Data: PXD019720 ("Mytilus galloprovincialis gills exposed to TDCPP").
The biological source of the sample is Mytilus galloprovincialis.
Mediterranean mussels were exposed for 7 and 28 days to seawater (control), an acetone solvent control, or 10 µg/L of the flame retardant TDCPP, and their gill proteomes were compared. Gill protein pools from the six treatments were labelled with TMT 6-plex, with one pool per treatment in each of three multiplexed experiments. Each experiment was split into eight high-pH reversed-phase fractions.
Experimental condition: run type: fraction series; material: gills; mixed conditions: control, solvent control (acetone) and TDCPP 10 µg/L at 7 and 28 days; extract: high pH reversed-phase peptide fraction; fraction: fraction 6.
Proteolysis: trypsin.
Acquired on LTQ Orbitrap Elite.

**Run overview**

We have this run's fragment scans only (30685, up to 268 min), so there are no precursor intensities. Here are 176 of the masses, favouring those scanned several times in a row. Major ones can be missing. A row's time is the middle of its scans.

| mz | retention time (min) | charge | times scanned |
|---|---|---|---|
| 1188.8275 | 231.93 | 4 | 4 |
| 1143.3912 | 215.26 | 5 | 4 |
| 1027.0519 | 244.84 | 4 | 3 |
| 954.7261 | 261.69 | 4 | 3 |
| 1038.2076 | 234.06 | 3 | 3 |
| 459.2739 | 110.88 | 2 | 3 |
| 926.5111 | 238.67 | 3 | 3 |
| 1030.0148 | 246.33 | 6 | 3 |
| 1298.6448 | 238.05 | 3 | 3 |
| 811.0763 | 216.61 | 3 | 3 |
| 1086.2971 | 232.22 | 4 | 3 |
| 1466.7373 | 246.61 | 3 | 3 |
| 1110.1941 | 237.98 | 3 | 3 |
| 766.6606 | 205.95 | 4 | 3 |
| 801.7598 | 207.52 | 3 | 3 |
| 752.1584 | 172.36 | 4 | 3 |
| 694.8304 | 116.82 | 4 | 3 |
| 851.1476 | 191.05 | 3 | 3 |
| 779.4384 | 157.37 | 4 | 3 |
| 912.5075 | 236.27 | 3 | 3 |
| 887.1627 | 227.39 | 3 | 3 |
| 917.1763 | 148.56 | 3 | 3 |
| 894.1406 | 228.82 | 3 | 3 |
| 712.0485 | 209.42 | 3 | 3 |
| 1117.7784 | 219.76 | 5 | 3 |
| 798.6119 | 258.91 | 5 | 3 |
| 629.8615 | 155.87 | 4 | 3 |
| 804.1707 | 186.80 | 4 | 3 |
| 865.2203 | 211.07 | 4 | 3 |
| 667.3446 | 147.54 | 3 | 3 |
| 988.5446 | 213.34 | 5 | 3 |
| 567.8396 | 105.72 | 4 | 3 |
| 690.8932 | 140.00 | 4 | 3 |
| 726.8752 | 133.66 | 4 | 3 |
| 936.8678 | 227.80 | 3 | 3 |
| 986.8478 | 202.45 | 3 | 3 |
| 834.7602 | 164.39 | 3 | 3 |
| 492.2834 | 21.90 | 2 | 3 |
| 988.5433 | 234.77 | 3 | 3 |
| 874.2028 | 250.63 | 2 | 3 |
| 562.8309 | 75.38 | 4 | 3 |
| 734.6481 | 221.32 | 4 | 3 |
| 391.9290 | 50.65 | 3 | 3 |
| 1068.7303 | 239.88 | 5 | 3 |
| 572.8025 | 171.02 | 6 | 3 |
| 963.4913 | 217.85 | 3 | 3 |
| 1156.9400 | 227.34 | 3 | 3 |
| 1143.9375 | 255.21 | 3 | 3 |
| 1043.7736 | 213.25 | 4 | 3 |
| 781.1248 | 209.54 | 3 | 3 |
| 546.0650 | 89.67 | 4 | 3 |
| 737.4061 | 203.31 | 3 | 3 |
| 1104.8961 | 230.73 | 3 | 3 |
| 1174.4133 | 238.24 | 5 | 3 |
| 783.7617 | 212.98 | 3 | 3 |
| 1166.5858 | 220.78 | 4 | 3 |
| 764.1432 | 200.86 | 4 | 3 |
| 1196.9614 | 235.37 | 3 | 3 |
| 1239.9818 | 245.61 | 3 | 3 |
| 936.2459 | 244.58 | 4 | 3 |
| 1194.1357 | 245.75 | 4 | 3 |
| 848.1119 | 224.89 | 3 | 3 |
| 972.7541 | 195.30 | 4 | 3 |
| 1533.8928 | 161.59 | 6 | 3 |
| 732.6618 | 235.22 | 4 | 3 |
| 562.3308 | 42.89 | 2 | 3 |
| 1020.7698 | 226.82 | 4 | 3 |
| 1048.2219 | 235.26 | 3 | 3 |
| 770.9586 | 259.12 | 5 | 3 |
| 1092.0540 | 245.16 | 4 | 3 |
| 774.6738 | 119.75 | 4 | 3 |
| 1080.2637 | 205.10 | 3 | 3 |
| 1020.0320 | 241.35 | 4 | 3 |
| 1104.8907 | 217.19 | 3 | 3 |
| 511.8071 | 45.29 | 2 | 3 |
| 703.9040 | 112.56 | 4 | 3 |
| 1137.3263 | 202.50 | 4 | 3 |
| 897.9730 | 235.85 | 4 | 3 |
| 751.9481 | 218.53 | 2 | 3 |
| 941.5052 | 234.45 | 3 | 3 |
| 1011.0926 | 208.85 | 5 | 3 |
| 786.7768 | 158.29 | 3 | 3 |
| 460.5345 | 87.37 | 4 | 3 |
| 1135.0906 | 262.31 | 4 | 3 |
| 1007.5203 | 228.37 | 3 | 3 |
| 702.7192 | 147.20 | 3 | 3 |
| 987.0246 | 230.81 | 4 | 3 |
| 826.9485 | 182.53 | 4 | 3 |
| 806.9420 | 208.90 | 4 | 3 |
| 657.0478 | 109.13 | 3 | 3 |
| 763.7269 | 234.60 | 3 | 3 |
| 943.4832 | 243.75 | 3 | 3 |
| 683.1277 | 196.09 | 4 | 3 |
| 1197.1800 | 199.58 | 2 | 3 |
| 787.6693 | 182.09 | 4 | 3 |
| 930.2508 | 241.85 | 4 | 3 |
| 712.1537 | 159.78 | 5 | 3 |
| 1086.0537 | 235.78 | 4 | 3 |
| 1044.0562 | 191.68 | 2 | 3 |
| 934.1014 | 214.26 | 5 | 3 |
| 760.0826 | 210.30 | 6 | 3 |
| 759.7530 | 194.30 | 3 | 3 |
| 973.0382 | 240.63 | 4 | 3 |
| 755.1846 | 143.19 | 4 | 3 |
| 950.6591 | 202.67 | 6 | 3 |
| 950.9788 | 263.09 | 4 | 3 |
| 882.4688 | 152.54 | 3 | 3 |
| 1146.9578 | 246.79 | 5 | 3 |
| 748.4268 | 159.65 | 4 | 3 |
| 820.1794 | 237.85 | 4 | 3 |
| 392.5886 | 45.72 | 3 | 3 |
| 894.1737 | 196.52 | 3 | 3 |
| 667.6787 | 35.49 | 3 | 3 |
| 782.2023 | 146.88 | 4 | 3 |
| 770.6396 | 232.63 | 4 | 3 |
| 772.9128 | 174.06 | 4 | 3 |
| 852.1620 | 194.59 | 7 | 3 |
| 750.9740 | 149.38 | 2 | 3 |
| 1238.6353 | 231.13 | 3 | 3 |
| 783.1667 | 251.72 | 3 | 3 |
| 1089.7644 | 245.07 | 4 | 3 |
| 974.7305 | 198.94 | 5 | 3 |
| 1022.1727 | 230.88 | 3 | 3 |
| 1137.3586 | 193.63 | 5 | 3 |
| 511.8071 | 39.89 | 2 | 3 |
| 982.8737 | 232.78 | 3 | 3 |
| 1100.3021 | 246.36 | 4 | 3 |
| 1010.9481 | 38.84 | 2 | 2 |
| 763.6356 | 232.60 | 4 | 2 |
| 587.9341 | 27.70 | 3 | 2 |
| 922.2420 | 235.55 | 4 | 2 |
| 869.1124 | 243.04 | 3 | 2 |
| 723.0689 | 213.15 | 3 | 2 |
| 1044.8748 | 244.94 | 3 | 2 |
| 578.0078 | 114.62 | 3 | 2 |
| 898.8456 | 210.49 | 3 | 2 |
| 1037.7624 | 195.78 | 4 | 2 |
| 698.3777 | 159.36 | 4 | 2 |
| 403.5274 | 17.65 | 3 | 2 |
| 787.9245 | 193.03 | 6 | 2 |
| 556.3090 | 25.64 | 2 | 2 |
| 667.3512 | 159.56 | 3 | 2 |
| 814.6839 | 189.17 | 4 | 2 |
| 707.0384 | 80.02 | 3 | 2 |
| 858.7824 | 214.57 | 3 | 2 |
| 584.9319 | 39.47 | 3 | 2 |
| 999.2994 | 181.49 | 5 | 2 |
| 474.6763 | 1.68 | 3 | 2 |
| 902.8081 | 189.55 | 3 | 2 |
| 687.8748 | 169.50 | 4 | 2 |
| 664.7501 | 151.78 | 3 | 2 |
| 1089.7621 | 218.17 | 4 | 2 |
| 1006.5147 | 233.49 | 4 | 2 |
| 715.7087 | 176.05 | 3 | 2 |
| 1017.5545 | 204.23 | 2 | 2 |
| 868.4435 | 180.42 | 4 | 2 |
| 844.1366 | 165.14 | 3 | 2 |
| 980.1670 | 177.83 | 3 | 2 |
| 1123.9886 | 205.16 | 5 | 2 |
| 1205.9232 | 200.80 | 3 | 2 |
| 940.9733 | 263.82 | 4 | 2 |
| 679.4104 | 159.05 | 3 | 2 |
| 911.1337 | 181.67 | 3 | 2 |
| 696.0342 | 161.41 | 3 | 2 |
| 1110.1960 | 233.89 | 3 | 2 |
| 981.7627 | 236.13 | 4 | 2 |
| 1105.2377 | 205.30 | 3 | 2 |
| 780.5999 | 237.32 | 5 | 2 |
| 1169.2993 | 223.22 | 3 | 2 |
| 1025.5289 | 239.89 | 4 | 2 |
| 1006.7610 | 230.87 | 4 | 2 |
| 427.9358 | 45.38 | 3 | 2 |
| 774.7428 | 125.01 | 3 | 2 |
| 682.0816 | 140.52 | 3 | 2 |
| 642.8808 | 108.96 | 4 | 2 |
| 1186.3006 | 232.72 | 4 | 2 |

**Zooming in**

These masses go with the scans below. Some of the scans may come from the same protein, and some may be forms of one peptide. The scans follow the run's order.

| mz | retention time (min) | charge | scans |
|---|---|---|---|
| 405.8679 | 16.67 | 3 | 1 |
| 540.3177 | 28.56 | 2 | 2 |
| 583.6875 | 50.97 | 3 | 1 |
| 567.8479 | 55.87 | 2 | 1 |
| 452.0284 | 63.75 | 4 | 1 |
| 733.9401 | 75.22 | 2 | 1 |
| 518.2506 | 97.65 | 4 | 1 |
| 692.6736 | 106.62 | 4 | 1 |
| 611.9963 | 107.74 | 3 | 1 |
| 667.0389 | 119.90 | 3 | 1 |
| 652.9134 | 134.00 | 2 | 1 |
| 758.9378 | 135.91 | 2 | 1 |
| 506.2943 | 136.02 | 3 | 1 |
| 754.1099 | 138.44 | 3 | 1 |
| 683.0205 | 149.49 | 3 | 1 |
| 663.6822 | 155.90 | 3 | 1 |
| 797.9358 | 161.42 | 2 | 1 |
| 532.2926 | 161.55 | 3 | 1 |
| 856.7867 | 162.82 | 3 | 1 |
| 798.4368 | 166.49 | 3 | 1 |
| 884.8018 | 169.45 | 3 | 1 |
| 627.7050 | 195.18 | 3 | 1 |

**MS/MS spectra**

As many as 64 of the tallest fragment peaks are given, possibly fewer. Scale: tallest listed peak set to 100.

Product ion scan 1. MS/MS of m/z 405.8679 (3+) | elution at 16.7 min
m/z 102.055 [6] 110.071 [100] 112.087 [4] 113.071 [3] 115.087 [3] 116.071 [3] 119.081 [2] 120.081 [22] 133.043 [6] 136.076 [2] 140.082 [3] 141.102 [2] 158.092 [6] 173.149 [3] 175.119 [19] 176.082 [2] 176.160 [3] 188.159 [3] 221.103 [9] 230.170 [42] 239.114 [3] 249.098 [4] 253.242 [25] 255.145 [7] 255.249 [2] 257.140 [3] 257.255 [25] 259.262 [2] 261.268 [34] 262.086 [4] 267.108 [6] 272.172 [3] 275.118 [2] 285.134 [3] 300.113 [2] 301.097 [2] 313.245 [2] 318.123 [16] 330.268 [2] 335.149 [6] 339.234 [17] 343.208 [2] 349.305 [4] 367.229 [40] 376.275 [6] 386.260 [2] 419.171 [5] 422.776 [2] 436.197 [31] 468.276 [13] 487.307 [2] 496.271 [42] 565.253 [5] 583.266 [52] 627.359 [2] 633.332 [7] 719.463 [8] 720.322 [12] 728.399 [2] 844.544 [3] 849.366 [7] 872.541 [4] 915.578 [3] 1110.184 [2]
Peptide: [TMT6plex]-HEHFTC[Carbamidomethyl]R, probability 0.99
Source protein: Myosin I (MGAL_10B026150, A0A8B6C0N6)
Peak annotations:
110.071  imm(H)
583.266  y4
230.170  tag ion
496.271  b2
367.229  b1
436.197  y3
120.081  imm(F)
175.119  y1
339.234  a1
318.123  y2-NH3
468.276  a2
720.322  y5
849.366  y6
633.332  b3
335.149  y2
102.055  imm(E)
133.043  imm(C(cam))
158.092  y1-NH3
267.108  int. EH
419.171  y3-NH3
565.253  y4-H2O
249.098  int. EH-H2O
262.086  int. TC[Carbamidomethyl]
112.087  imm(R-NH3)
257.140  int. HF-CO
239.114  int. EH-CO
285.134  int. HF

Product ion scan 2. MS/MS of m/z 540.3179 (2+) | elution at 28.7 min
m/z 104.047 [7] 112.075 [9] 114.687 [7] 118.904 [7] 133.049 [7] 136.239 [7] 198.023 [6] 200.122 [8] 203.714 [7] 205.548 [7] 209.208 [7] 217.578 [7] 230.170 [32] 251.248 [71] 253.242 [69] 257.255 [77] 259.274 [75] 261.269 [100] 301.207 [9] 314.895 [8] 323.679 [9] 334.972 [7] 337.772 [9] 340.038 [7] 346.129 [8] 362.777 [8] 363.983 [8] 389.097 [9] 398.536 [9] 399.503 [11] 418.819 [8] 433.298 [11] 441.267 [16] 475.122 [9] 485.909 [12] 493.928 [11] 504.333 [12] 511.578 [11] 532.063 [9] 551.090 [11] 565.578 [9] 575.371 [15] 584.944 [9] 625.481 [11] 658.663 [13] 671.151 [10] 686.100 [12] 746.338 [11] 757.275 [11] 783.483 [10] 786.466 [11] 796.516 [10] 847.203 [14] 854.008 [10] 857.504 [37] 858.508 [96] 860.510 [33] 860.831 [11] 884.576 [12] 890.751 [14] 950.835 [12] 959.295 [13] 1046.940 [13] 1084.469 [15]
Peptide: [TMT6plex]-MGSAAGK[TMT6plex], probability 0.45
Source protein: Uncharacterized protein (MGAL_10B000406, A0A8B6E4M5), if the peptide is right
Peak annotations:
230.170  tag ion
575.371  y4
504.333  y3
433.298  y2

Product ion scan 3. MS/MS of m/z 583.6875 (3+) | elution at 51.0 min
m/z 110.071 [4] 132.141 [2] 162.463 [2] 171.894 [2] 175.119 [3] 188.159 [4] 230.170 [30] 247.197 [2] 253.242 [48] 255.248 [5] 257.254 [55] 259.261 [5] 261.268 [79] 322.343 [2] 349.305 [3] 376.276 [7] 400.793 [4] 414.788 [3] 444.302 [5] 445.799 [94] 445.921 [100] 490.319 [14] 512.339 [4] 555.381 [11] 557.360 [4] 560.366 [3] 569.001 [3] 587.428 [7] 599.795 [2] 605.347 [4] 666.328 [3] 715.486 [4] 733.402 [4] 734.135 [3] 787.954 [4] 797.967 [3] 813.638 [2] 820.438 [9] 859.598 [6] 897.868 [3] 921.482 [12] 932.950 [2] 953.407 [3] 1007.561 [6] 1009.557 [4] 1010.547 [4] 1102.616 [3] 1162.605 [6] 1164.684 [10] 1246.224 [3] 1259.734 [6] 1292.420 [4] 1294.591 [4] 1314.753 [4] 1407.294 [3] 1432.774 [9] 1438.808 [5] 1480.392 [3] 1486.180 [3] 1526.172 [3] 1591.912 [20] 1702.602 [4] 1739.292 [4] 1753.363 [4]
Peptide: [TMT6plex]-K[TMT6plex]QITSQDNK[TMT6plex], probability 0.90
Source protein: RNA polymerase II-associated protein 3 (MGAL_10B056640, A0A8B6EM80)
Peak annotations:
230.170  tag ion
490.319  y2
921.482  y6
820.438  y5
376.276  y1
587.428  b1
1259.734  b7
715.486  b2
733.402  y4
605.347  y3
414.788  b3²⁺

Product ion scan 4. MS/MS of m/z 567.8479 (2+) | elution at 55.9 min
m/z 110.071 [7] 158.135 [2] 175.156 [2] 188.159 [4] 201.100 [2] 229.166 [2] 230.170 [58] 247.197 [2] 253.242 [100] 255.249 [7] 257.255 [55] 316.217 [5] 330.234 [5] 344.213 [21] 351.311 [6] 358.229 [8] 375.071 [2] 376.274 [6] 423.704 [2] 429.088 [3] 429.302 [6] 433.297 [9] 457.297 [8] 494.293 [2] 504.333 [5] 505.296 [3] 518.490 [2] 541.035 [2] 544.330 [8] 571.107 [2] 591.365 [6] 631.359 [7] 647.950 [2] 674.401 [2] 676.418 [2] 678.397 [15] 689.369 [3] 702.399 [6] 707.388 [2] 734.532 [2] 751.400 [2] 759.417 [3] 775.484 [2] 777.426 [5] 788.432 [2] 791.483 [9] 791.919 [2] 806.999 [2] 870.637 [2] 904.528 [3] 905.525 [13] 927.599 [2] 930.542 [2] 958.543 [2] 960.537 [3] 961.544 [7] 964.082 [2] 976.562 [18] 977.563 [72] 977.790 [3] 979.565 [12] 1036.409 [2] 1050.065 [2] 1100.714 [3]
Peptide: [TMT6plex]-NLSASGK[TMT6plex], probability 0.80 or [TMT6plex]-NLSSAGK[TMT6plex], probability 0.20
These differ by one swap of neighbours.
Source protein: Uncharacterized protein (MGAL_10B087624, A0A8B6DNH2), if the peptide is right
Peak annotations (first sequence):
230.170  tag ion
344.213  b1
678.397  y5
791.483  y6
433.297  y2
544.330  b3
457.297  b2
376.274  y1
429.302  a2
591.365  y4
702.399  b5
316.217  a1
759.417  b6
674.401  a5

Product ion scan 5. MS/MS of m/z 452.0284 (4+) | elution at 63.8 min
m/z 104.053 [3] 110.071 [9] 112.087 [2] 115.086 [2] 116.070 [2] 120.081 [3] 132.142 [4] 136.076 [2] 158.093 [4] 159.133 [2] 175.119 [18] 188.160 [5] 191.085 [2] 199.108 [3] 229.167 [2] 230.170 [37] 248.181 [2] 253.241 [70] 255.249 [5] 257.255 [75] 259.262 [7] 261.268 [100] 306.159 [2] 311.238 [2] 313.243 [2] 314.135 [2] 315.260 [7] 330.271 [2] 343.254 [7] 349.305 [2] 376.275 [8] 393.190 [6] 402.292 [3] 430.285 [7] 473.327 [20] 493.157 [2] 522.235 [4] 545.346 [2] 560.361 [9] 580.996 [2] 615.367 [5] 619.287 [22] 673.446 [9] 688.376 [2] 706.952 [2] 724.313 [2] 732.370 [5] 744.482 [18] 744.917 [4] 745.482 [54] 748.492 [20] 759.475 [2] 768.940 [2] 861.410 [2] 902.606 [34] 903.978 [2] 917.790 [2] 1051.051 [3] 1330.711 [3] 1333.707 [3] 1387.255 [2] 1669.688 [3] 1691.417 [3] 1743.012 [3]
Peptide: [TMT6plex]-K[TMT6plex]K[TMT6plex]ELPESMR, probability 0.90
Source protein: Uncharacterized protein (MGAL_10B070356, A0A8B6F9E0)
Peak annotations:
230.170  tag ion
619.287  y5
175.119  y1
393.190  y3
732.370  y6
158.093  y1-NH3
522.235  y4
104.053  imm(M)
112.087  imm(R-NH3)
861.410  y7
306.159  y2
706.952  b6²⁺

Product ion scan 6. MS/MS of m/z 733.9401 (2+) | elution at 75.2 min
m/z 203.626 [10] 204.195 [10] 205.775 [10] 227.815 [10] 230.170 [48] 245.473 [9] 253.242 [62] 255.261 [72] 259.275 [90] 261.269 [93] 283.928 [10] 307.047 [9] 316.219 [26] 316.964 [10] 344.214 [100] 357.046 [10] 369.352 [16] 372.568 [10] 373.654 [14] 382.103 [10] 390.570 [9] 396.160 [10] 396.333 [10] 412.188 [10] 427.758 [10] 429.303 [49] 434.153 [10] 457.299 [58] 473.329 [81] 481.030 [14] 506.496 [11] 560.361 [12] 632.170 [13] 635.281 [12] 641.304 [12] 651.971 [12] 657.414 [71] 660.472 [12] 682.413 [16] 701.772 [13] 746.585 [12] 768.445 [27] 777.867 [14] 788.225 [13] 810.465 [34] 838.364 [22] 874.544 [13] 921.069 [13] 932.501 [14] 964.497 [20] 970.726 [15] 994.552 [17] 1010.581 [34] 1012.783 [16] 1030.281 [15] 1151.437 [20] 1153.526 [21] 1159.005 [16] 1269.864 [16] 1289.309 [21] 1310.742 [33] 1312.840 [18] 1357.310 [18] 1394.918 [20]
Peptide: [TMT6plex]-NLPQQPSPK[TMT6plex], probability 0.99
Source protein: Transmembrane protein 143 (MGAL_10B009482, A0A8B6FQ82)
Peak annotations:
344.214  b1
473.329  y2
657.414  y4
457.299  b2
429.303  a2
230.170  tag ion
1010.581  y7
810.465  b5
768.445  y5-NH3
316.219  a1
994.552  b7
682.413  b4
560.361  y3

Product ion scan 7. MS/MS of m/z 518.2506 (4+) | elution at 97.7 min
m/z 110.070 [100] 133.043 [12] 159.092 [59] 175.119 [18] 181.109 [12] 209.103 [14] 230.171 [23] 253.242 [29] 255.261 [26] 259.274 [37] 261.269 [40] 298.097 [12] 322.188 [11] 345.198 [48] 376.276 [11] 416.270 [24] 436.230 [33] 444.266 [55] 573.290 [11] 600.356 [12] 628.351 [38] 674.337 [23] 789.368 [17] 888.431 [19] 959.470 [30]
Peptide: [TMT6plex]-DVPSWC[Carbamidomethyl]HAVDTHNFR, probability 0.99
Source protein: Cilia- and flagella-associated protein 46 (MGAL_10B045638, A0A8B6CHP5)
Peak annotations:
110.070  imm(H)
159.092  imm(W)
444.266  b2
345.198  b1
628.351  b4
436.230  y3
959.470  y8
416.270  a2
674.337  y5
230.171  tag ion
888.431  y7
175.119  y1
789.368  y6
209.103  int. HA
298.097  int. C[Carbamidomethyl]H
133.043  imm(C(cam))
600.356  a4
181.109  int. HA-CO
573.290  y4
322.188  y2

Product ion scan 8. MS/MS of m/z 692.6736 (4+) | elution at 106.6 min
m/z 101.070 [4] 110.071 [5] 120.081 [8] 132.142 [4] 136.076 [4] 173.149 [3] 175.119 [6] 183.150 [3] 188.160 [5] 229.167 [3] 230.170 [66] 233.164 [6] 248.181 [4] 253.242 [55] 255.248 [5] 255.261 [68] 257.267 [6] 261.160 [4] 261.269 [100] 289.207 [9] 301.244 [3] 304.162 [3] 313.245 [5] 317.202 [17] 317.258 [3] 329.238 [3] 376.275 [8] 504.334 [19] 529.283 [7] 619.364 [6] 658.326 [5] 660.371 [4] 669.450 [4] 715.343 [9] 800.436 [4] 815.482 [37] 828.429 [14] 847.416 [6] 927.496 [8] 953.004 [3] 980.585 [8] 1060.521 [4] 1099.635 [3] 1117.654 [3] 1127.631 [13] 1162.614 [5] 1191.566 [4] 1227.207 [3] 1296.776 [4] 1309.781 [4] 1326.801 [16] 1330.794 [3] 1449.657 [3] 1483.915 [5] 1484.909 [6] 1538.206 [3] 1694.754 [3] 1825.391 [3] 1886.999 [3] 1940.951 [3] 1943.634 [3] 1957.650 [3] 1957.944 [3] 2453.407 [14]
Peptide: [TMT6plex]-SPDEGLVK[TMT6plex]PITK[TMT6plex]PVDQK[TMT6plex], probability 0.99
Source protein: RNA polymerase II-associated protein 3 (MGAL_10B056640, A0A8B6EM80)
Peak annotations:
230.170  tag ion
815.482  y5
504.334  y2
317.202  b1
828.429  b6
289.207  a1
715.343  b5
376.275  y1
927.496  b7
529.283  b3
619.364  y3
1484.909  y9+i
1483.915  y9
658.326  b4
800.436  a6
101.070  imm(Q)
669.450  int. K[TMT6plex]PIT

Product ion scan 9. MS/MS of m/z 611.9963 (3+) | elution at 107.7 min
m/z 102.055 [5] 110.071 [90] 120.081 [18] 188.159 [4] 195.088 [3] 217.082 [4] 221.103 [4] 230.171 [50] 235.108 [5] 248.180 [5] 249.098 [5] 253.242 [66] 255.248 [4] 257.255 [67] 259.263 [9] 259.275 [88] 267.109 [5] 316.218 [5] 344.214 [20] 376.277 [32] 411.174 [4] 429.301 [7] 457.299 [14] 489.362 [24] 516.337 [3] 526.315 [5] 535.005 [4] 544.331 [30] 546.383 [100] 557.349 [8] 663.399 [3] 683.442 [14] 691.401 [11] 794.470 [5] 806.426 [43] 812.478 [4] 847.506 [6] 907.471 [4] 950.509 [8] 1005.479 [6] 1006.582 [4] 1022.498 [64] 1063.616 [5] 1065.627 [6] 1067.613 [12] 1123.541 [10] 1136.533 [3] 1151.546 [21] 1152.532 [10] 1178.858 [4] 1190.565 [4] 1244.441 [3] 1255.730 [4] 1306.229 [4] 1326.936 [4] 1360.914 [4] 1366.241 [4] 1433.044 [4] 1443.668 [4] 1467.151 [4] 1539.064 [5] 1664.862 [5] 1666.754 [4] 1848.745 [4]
Peptide: [TMT6plex]-NLSFDTDEHGLK[TMT6plex], probability 0.99
Source protein: Nucleolin (MGAL_10B047439, A0A8B6EPX2)
Peak annotations:
546.383  y3
110.071  imm(H)
1022.498  b7
230.171  tag ion
806.426  b5
376.277  y1
544.331  b3
489.362  y2
1151.546  b8
344.214  b1
120.081  imm(F)
683.442  y4
457.299  b2
691.401  b4
429.301  a2
1005.479  b7-NH3
267.109  int. EH
102.055  imm(E)
526.315  b3-H2O
316.218  a1
249.098  int. EH-H2O
794.470  y5-H2O
235.108  int. SF
812.478  y5
217.082  int. DT
907.471  b6
195.088  int. HG
516.337  a3

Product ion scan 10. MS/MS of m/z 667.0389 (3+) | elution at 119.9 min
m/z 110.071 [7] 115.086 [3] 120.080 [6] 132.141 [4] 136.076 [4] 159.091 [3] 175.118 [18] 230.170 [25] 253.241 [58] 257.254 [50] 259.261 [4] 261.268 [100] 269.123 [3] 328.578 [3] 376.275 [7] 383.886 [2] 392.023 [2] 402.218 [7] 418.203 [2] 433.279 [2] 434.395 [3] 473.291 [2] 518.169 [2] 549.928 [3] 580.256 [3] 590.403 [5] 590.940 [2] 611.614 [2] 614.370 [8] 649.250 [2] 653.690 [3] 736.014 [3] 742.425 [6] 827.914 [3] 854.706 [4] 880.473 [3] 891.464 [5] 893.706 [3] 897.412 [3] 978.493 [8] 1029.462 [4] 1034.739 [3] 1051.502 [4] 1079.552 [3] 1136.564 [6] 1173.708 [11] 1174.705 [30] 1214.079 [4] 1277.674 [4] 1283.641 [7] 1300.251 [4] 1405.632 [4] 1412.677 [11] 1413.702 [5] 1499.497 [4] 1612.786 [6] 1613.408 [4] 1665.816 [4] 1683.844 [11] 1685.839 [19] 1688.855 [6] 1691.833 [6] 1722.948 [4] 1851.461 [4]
Peptide: [TMT6plex]-K[TMT6plex]EFGTSGGVNLFER, probability 0.90
Source protein: Uncharacterized protein (MGAL_10B070356, A0A8B6F9E0)
Peak annotations:
230.170  tag ion
175.118  y1
1412.677  y13
978.493  y9
1283.641  y12
120.080  imm(F)
1136.564  y11
891.464  y8
1079.552  y10

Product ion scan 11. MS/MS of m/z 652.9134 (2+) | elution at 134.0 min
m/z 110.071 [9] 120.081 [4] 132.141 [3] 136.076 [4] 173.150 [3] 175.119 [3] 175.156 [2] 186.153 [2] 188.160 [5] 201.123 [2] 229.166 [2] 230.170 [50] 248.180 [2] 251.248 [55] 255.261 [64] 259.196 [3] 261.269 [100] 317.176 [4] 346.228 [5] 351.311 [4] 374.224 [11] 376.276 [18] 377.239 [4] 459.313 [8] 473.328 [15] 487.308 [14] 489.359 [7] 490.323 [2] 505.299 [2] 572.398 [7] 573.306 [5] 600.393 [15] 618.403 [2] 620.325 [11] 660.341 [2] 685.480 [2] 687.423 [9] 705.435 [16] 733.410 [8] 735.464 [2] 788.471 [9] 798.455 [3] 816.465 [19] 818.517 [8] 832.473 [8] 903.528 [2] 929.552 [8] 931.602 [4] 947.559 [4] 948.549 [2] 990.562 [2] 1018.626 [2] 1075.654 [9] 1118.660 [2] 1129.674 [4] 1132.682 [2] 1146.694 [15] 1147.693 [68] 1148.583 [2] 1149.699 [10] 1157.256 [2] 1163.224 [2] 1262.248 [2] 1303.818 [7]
Peptide: [TMT6plex]-GSLLSELK[TMT6plex], probability 0.99
Source protein: Insulysin (MGAL_10B062710, A0A8B6DTU3)
Peak annotations:
230.170  tag ion
816.465  b6
376.276  y1
705.435  y4
600.393  b4
487.308  b3
374.224  b2
788.471  a6
687.423  b5
929.552  b7
818.517  y5
459.313  a3
572.398  a4
489.359  y2
346.228  a2
931.602  y6
798.455  b6-H2O
259.196  a1
618.403  y3
1018.626  y7

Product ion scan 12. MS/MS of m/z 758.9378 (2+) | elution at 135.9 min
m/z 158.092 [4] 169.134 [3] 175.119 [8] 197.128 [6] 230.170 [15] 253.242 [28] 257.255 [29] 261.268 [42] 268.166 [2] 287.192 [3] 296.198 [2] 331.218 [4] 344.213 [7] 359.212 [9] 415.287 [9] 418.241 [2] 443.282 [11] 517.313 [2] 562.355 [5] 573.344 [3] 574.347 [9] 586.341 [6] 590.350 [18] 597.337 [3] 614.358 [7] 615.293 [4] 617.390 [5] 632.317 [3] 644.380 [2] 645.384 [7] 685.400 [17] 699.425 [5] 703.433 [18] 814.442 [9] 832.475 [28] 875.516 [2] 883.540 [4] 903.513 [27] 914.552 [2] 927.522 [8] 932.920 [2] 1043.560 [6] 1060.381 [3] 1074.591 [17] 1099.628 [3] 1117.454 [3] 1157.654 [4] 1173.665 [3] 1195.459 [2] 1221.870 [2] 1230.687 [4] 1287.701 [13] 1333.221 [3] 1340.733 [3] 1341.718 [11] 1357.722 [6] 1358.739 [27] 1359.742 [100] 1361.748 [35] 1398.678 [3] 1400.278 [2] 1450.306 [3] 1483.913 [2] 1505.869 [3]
Peptide: [TMT6plex]-GGVFLEAPVVGSR, probability 0.99
Source protein: Cytokine-like nuclear factor N-PAC (MGAL_10B076947, A0A8B6GPA0)
Peak annotations:
832.475  b6
903.513  b7
590.350  b4
703.433  b5
1074.591  y10
685.400  y7
230.170  tag ion
443.282  b3
814.442  y8
415.287  a3
175.119  y1
927.522  y9
344.213  b2
614.358  y6
562.355  a4
158.092  y1-NH3
1230.687  y12
1173.665  y11
1099.628  b9
287.192  b1
597.337  y6-NH3
296.198  int. PVV
875.516  a7
268.166  int. APV
418.241  y4
517.313  y5

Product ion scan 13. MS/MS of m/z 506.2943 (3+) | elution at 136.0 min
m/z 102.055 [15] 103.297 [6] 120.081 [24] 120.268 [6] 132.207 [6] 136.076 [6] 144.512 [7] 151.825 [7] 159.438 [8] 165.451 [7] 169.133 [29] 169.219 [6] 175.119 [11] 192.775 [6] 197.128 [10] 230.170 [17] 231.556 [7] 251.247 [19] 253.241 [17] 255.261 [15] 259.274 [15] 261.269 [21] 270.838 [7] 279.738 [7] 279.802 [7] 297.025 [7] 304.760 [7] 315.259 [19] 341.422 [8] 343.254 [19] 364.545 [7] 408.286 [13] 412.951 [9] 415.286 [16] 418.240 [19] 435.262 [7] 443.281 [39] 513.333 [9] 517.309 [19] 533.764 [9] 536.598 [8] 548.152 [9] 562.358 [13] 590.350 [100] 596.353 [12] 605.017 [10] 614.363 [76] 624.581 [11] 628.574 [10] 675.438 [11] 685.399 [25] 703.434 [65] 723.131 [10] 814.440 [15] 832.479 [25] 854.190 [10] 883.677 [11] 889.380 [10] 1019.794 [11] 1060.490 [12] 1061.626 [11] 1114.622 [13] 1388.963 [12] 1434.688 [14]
Same neutral mass as scan 12, in a different charge state and at about the same time. Shared peaks include that scan's b5, b6, y1, y4, y5, y6, y7 and y8.
Peptide: [TMT6plex]-GGVFLEAPVVGSR, probability 0.99
Source protein: Cytokine-like nuclear factor N-PAC (MGAL_10B076947, A0A8B6GPA0)
Peak annotations:
590.350  b4
614.363  y6
703.434  b5
443.281  b3
169.133  int. PV-CO
685.399  y7
832.479  b6
120.081  imm(F)
517.309  y5
418.240  y4
230.170  tag ion
415.286  a3
814.440  y8
102.055  imm(E)
562.358  a4
596.353  y6-H2O
675.438  a5
175.119  y1
197.128  int. PV

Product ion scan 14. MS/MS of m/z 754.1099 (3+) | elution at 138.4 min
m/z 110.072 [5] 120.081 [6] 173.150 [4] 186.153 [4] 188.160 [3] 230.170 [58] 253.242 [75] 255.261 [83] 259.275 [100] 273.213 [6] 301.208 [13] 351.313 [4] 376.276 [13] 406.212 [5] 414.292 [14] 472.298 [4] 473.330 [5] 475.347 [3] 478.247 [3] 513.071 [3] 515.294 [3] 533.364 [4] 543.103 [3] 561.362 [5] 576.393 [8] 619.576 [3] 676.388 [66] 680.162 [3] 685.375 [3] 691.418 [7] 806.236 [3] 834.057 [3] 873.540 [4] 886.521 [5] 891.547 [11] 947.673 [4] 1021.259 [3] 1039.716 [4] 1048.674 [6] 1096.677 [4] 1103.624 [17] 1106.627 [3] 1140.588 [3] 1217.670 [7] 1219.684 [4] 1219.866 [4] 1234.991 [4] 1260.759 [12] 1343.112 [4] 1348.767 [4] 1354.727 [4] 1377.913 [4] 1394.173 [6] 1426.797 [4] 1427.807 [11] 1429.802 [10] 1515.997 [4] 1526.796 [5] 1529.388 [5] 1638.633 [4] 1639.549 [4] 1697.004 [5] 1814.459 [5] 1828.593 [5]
Peptide: [TMT6plex]-ALFDPINPDK[TMT6plex]DTVK[TMT6plex], probability 0.99
Source protein: Transmembrane protein 143 (MGAL_10B009482, A0A8B6FQ82)
Peak annotations:
676.388  b4
230.170  tag ion
414.292  b2
301.208  b1
376.276  y1
1260.759  y7
576.393  y3
691.418  y4
273.213  a1
1048.674  y5
120.081  imm(F)
561.362  b3
886.521  b6
533.364  a3
685.375  int. PDK[TMT6plex]D
475.347  y2

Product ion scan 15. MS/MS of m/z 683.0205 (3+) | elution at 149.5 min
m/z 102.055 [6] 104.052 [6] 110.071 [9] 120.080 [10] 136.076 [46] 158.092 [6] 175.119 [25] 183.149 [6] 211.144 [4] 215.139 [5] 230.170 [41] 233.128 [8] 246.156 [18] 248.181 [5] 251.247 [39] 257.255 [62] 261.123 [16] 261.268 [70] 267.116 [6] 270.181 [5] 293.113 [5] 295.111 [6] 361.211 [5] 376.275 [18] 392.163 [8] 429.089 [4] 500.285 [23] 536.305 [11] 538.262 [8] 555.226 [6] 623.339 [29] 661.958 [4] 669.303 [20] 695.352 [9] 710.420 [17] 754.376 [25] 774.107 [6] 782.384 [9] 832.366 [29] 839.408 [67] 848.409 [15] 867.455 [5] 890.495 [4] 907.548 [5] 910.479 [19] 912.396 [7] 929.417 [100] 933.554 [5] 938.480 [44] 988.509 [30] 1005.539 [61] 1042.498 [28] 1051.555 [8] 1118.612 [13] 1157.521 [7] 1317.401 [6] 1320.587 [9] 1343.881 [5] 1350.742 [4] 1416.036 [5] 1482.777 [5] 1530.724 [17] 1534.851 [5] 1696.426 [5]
Peptide: [TMT6plex]-MRPLYDIPYMYEAR, probability 0.90
Source protein: Staphylococcal nuclease domain-containing protein 1 (MGAL_10B092222A, A0A8B6CGD1)
Peak annotations:
929.417  y7
1005.539  b6
136.076  imm(Y)
230.170  tag ion
988.509  b6-NH3
832.366  y6
1042.498  y8
175.119  y1
500.285  b2-NH3
669.303  y5
246.156  y2
710.420  b4-NH3
1530.724  y12
261.123  y4-NH3²⁺
1118.612  b7
1320.587  y10
392.163  int. PYM
538.262  y4
1157.521  y9
912.396  y7-NH3
158.092  y1-NH3
267.116  int. YM-CO
102.055  imm(E)
183.149  int. PL-CO
104.052  imm(M)
555.226  int. PYMY
295.111  int. YM
293.113  int. YE
361.211  b1
211.144  int. PL

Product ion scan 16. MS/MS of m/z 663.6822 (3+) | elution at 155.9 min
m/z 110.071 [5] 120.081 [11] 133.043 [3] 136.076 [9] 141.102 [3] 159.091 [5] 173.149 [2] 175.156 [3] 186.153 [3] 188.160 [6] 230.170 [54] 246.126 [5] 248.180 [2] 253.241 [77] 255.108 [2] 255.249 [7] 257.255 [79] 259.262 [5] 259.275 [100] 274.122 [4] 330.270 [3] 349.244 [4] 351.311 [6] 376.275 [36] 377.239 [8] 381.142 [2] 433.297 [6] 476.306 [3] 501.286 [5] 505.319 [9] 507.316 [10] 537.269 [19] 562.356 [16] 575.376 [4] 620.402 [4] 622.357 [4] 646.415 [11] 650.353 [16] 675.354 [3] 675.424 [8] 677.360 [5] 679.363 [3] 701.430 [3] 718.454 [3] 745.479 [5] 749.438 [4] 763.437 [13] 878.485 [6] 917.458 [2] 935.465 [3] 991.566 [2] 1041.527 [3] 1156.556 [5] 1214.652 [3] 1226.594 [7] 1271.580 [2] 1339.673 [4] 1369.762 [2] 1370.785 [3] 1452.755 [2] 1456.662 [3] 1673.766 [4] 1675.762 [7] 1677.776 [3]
Peptide: [TMT6plex]-FC[Carbamidomethyl]LLYDDDRWK[TMT6plex], probability 0.99
Source protein: Cilia- and flagella-associated protein 46 (MGAL_10B045638, A0A8B6CHP5)
Peak annotations:
230.170  tag ion
376.275  y1
537.269  b2
562.356  y2
650.353  b3
763.437  b4
120.081  imm(F)
136.076  imm(Y)
377.239  b1
1226.594  y7
159.091  imm(W)
1156.556  b7
1339.673  y8
349.244  a1
622.357  a3
1041.527  b6
133.043  imm(C(cam))
701.430  y3-NH3
718.454  y3
1271.580  b8
1452.755  y9
Looks chimeric with: [TMT6plex]-TK[TMT6plex]YFIEEIMK[TMT6plex], 3+, precursor 663.73. Ions: y2 507.316, y3 620.402, y4 749.438, y5 878.485, y6 991.566

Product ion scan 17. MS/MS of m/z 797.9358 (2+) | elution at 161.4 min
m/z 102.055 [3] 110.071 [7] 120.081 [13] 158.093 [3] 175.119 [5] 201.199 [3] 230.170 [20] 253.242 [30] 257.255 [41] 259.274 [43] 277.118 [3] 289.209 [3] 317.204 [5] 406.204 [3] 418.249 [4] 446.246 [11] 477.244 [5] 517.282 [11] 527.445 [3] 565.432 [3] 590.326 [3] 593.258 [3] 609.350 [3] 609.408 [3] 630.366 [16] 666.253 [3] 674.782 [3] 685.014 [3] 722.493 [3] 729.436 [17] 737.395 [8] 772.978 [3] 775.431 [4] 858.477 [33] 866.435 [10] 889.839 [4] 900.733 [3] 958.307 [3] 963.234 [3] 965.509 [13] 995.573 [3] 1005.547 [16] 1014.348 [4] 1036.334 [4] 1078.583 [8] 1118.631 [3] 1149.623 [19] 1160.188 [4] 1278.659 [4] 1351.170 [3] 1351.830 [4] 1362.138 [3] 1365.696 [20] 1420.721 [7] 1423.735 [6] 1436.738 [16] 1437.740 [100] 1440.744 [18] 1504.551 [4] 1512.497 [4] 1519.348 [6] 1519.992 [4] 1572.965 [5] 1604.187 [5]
Peptide: [TMT6plex]-SEALVEFIASGSR, probability 0.99
Source protein: Staphylococcal nuclease domain-containing protein 1 (MGAL_10B092222A, A0A8B6CGD1)
Peak annotations:
858.477  b6
230.170  tag ion
1149.623  y11
729.436  b5
630.366  b4
1005.547  b7
965.509  y9
120.081  imm(F)
517.282  b3
446.246  b2
866.435  y8
737.395  y7
1078.583  y10
175.119  y1
317.204  b1
477.244  y5
1278.659  y12
418.249  a2
1118.631  b8
158.093  y1-NH3
102.055  imm(E)
406.204  y4
289.209  a1
590.326  y6

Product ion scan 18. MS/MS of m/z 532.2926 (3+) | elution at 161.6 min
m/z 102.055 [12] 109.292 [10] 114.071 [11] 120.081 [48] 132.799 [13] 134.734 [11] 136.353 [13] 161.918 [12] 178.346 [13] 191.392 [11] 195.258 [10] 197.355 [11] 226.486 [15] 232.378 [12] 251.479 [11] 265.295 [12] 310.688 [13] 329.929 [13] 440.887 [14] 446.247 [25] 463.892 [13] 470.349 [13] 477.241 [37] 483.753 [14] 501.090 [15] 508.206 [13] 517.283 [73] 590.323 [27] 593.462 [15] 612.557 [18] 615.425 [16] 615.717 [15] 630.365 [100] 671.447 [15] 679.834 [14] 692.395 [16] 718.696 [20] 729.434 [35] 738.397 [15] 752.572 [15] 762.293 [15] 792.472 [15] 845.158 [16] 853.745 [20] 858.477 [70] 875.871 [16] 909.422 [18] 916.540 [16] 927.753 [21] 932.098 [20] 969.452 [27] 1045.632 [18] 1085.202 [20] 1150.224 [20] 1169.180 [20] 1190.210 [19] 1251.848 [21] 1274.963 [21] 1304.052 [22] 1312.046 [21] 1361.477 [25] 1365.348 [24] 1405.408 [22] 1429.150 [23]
Same neutral mass as scan 17, at another charge and at about the same time. Recurring here: that scan's b2, b3, b4, b5, b6, y5 and y6.
Peptide: [TMT6plex]-SEALVEFIASGSR, probability 0.99
Source protein: Staphylococcal nuclease domain-containing protein 1 (MGAL_10B092222A, A0A8B6CGD1)
Peak annotations:
630.365  b4
517.283  b3
858.477  b6
120.081  imm(F)
477.241  y5
729.434  b5
590.323  y6
446.247  b2
102.055  imm(E)

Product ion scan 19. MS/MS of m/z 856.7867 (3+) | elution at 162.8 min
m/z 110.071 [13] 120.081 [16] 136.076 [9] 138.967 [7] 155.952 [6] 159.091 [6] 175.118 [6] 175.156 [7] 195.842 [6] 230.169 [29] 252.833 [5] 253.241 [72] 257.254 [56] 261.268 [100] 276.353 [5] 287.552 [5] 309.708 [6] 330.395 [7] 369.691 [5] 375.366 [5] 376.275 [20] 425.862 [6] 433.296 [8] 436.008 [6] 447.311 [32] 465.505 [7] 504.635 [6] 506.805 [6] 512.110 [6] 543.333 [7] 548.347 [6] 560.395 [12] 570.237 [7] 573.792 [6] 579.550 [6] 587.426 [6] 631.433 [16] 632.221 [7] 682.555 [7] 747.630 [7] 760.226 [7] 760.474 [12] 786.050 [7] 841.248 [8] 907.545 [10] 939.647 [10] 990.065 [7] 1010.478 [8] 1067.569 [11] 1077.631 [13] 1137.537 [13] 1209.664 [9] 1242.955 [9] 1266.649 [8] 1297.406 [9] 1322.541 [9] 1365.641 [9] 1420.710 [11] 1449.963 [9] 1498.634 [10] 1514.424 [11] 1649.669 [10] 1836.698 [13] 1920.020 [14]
Peptide: [TMT6plex]-K[TMT6plex]LFDDC[Carbamidomethyl]YTC[Carbamidomethyl]FEAIAK[TMT6plex], probability 0.99
Source protein: Cytokine-like nuclear factor N-PAC (MGAL_10B076947, A0A8B6GPA0)
Peak annotations:
447.311  y2
230.169  tag ion
376.275  y1
631.433  y4
120.081  imm(F)
1077.631  b5
760.474  y5
560.395  y3
1067.569  y7
907.545  y6
136.076  imm(Y)
587.426  b1

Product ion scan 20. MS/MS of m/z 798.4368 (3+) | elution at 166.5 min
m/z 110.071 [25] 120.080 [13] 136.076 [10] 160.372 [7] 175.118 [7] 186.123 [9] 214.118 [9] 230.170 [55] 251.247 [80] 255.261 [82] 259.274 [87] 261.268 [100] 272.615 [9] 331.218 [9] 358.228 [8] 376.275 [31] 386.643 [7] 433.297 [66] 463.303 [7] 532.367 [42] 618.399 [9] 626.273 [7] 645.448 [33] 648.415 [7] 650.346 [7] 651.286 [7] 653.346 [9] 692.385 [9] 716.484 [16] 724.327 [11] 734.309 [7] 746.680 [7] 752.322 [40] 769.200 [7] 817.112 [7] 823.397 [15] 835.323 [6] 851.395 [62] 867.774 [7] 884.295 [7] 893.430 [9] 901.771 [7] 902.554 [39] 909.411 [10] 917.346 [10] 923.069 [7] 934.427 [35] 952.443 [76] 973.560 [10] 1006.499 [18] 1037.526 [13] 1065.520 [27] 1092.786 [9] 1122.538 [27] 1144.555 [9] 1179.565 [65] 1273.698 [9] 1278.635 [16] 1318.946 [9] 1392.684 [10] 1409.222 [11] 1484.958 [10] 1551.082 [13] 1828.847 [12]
Peptide: [TMT6plex]-TC[Carbamidomethyl]C[Carbamidomethyl]TVTIGGVNVGEALVGK[TMT6plex], probability 0.99
Source protein: Staphylococcal nuclease domain-containing protein 1 (MGAL_10B092222A, A0A8B6CGD1)
Peak annotations:
952.443  b6
433.297  y2
1179.565  b9
851.395  b5
230.170  tag ion
532.367  y3
752.322  b4
902.554  y7
934.427  b6-H2O
645.448  y4
376.275  y1
1122.538  b8
1065.520  b7
716.484  y5
1278.635  b10
823.397  a5
1037.526  a7
724.327  a4
1392.684  b11
186.123  int. VN-CO
214.118  int. VN
331.218  b1
734.309  b4-H2O
651.286  b3

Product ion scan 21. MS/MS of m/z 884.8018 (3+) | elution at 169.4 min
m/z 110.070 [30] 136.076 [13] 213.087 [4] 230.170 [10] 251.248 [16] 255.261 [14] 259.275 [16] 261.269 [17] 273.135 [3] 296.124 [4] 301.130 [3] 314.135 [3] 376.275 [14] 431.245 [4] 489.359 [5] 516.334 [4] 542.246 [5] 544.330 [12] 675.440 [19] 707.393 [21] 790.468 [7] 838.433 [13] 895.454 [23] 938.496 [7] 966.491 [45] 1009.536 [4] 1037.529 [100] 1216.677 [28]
Peptide: [TMT6plex]-SNIYMGAAHYVPSEIDWIK[TMT6plex], probability 0.99
Source protein: Uncharacterized protein (MGAL_10B070356, A0A8B6F9E0)
Peak annotations:
1037.529  b8
966.491  b7
110.070  imm(H)
1216.677  y8
895.454  b6
707.393  b4
675.440  y3
376.275  y1
136.076  imm(Y)
838.433  b5
544.330  b3
230.170  tag ion
790.468  y4
938.496  a7
542.246  int. PSEID
489.359  y2
431.245  b2
1009.536  a8
296.124  int. PSE-H2O
516.334  a3
314.135  int. PSE
301.130  int. HY
273.135  int. HY-CO

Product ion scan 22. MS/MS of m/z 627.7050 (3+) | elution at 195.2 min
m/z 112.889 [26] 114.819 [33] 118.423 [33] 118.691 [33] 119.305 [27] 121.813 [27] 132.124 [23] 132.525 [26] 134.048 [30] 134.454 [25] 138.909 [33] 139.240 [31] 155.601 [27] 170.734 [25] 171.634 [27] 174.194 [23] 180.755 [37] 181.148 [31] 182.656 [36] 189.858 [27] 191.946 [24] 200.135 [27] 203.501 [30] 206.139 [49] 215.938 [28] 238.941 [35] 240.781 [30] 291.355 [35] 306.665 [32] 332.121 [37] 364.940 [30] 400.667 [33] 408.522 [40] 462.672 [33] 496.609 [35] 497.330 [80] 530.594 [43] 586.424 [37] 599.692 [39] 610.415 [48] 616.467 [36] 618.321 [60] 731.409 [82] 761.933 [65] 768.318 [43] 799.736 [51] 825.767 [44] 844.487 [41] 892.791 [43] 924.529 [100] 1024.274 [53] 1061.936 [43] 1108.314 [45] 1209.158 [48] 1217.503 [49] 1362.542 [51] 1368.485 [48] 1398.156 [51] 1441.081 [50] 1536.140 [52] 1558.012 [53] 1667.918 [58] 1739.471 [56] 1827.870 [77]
Peptide: [TMT6plex]-VPALEGQLIILASGDR, probability 0.90
Source protein: Cytokine-like nuclear factor N-PAC (MGAL_10B076947, A0A8B6GPA0)
Peak annotations:
924.529  b7
731.409  y7
497.330  b3
618.321  y6
610.415  b4
844.487  y8

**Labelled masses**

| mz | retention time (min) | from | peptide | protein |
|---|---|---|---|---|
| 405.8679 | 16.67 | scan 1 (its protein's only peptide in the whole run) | [TMT6plex]-HEHFTC[Carbamidomethyl]R | Myosin I (A0A8B6C0N6) (rests on one peptide) |
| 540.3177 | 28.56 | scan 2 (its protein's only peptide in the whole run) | [TMT6plex]-MGSAAGK[TMT6plex] (only a guess) | Uncharacterized protein (A0A8B6E4M5), if the peptide is right (rests on one peptide) |
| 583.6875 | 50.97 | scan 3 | [TMT6plex]-K[TMT6plex]QITSQDNK[TMT6plex] | RNA polymerase II-associated protein 3 (A0A8B6EM80) |
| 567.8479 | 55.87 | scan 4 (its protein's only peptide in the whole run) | [TMT6plex]-NLSASGK[TMT6plex] (uncertain) | Uncharacterized protein (A0A8B6DNH2), if the peptide is right (rests on one peptide) |
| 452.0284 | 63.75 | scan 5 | [TMT6plex]-K[TMT6plex]K[TMT6plex]ELPESMR | Uncharacterized protein (A0A8B6F9E0) |
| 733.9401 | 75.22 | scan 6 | [TMT6plex]-NLPQQPSPK[TMT6plex] | Transmembrane protein 143 (A0A8B6FQ82) |
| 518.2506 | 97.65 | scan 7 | [TMT6plex]-DVPSWC[Carbamidomethyl]HAVDTHNFR | Cilia- and flagella-associated protein 46 (A0A8B6CHP5) |
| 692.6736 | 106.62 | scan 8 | [TMT6plex]-SPDEGLVK[TMT6plex]PITK[TMT6plex]PVDQK[TMT6plex] | RNA polymerase II-associated protein 3 (A0A8B6EM80) |
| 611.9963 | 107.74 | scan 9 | [TMT6plex]-NLSFDTDEHGLK[TMT6plex] | Nucleolin (A0A8B6EPX2) |
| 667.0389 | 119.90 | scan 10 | [TMT6plex]-K[TMT6plex]EFGTSGGVNLFER | Uncharacterized protein (A0A8B6F9E0) |
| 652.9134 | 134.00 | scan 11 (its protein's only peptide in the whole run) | [TMT6plex]-GSLLSELK[TMT6plex] | Insulysin (A0A8B6DTU3) (rests on one peptide) |
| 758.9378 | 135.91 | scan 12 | [TMT6plex]-GGVFLEAPVVGSR | Cytokine-like nuclear factor N-PAC (A0A8B6GPA0) |
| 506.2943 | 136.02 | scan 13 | [TMT6plex]-GGVFLEAPVVGSR | Cytokine-like nuclear factor N-PAC (A0A8B6GPA0) |
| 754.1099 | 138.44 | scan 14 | [TMT6plex]-ALFDPINPDK[TMT6plex]DTVK[TMT6plex] | Transmembrane protein 143 (A0A8B6FQ82) |
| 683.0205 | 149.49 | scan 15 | [TMT6plex]-MRPLYDIPYMYEAR | Staphylococcal nuclease domain-containing protein 1 (A0A8B6CGD1) |
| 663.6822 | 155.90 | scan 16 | [TMT6plex]-FC[Carbamidomethyl]LLYDDDRWK[TMT6plex] | Cilia- and flagella-associated protein 46 (A0A8B6CHP5) |
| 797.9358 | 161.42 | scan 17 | [TMT6plex]-SEALVEFIASGSR | Staphylococcal nuclease domain-containing protein 1 (A0A8B6CGD1) |
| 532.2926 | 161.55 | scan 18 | [TMT6plex]-SEALVEFIASGSR | Staphylococcal nuclease domain-containing protein 1 (A0A8B6CGD1) |
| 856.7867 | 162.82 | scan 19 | [TMT6plex]-K[TMT6plex]LFDDC[Carbamidomethyl]YTC[Carbamidomethyl]FEAIAK[TMT6plex] | Cytokine-like nuclear factor N-PAC (A0A8B6GPA0) |
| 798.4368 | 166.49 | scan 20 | [TMT6plex]-TC[Carbamidomethyl]C[Carbamidomethyl]TVTIGGVNVGEALVGK[TMT6plex] | Staphylococcal nuclease domain-containing protein 1 (A0A8B6CGD1) |
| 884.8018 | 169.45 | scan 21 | [TMT6plex]-SNIYMGAAHYVPSEIDWIK[TMT6plex] | Uncharacterized protein (A0A8B6F9E0) |
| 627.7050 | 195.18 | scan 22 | [TMT6plex]-VPALEGQLIILASGDR | Cytokine-like nuclear factor N-PAC (A0A8B6GPA0) |

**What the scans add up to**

- Scans 3 and 8: 2 peptides of RNA polymerase II-associated protein 3 (MGAL_10B056640, A0A8B6EM80). These scans cover residues 259-275 and 312-320 of its 506 residues.
- Scans 5, 10 and 21: 3 peptides of Uncharacterized protein (MGAL_10B070356, A0A8B6F9E0). These scans cover residues 32-45, 63-81 and 188-196 of its 205 residues.
- Scans 6 and 14: 2 peptides of Transmembrane protein 143 (MGAL_10B009482, A0A8B6FQ82). These scans cover residues 167-180 and 498-506 of its 543 residues.
- Scans 7 and 16: 2 peptides of Cilia- and flagella-associated protein 46 (MGAL_10B045638, A0A8B6CHP5). These scans cover residues 624-634 and 2623-2637 of its 2877 residues.
- Scans 12, 13, 19 and 22: 3 peptides of Cytokine-like nuclear factor N-PAC (MGAL_10B076947, A0A8B6GPA0). These scans cover residues 201-244 of its 312 residues.
- Scans 15, 17, 18 and 20: 3 peptides of Staphylococcal nuclease domain-containing protein 1 (MGAL_10B092222A, A0A8B6CGD1). These scans cover residues 443-456, 486-504 and 574-586 of its 955 residues.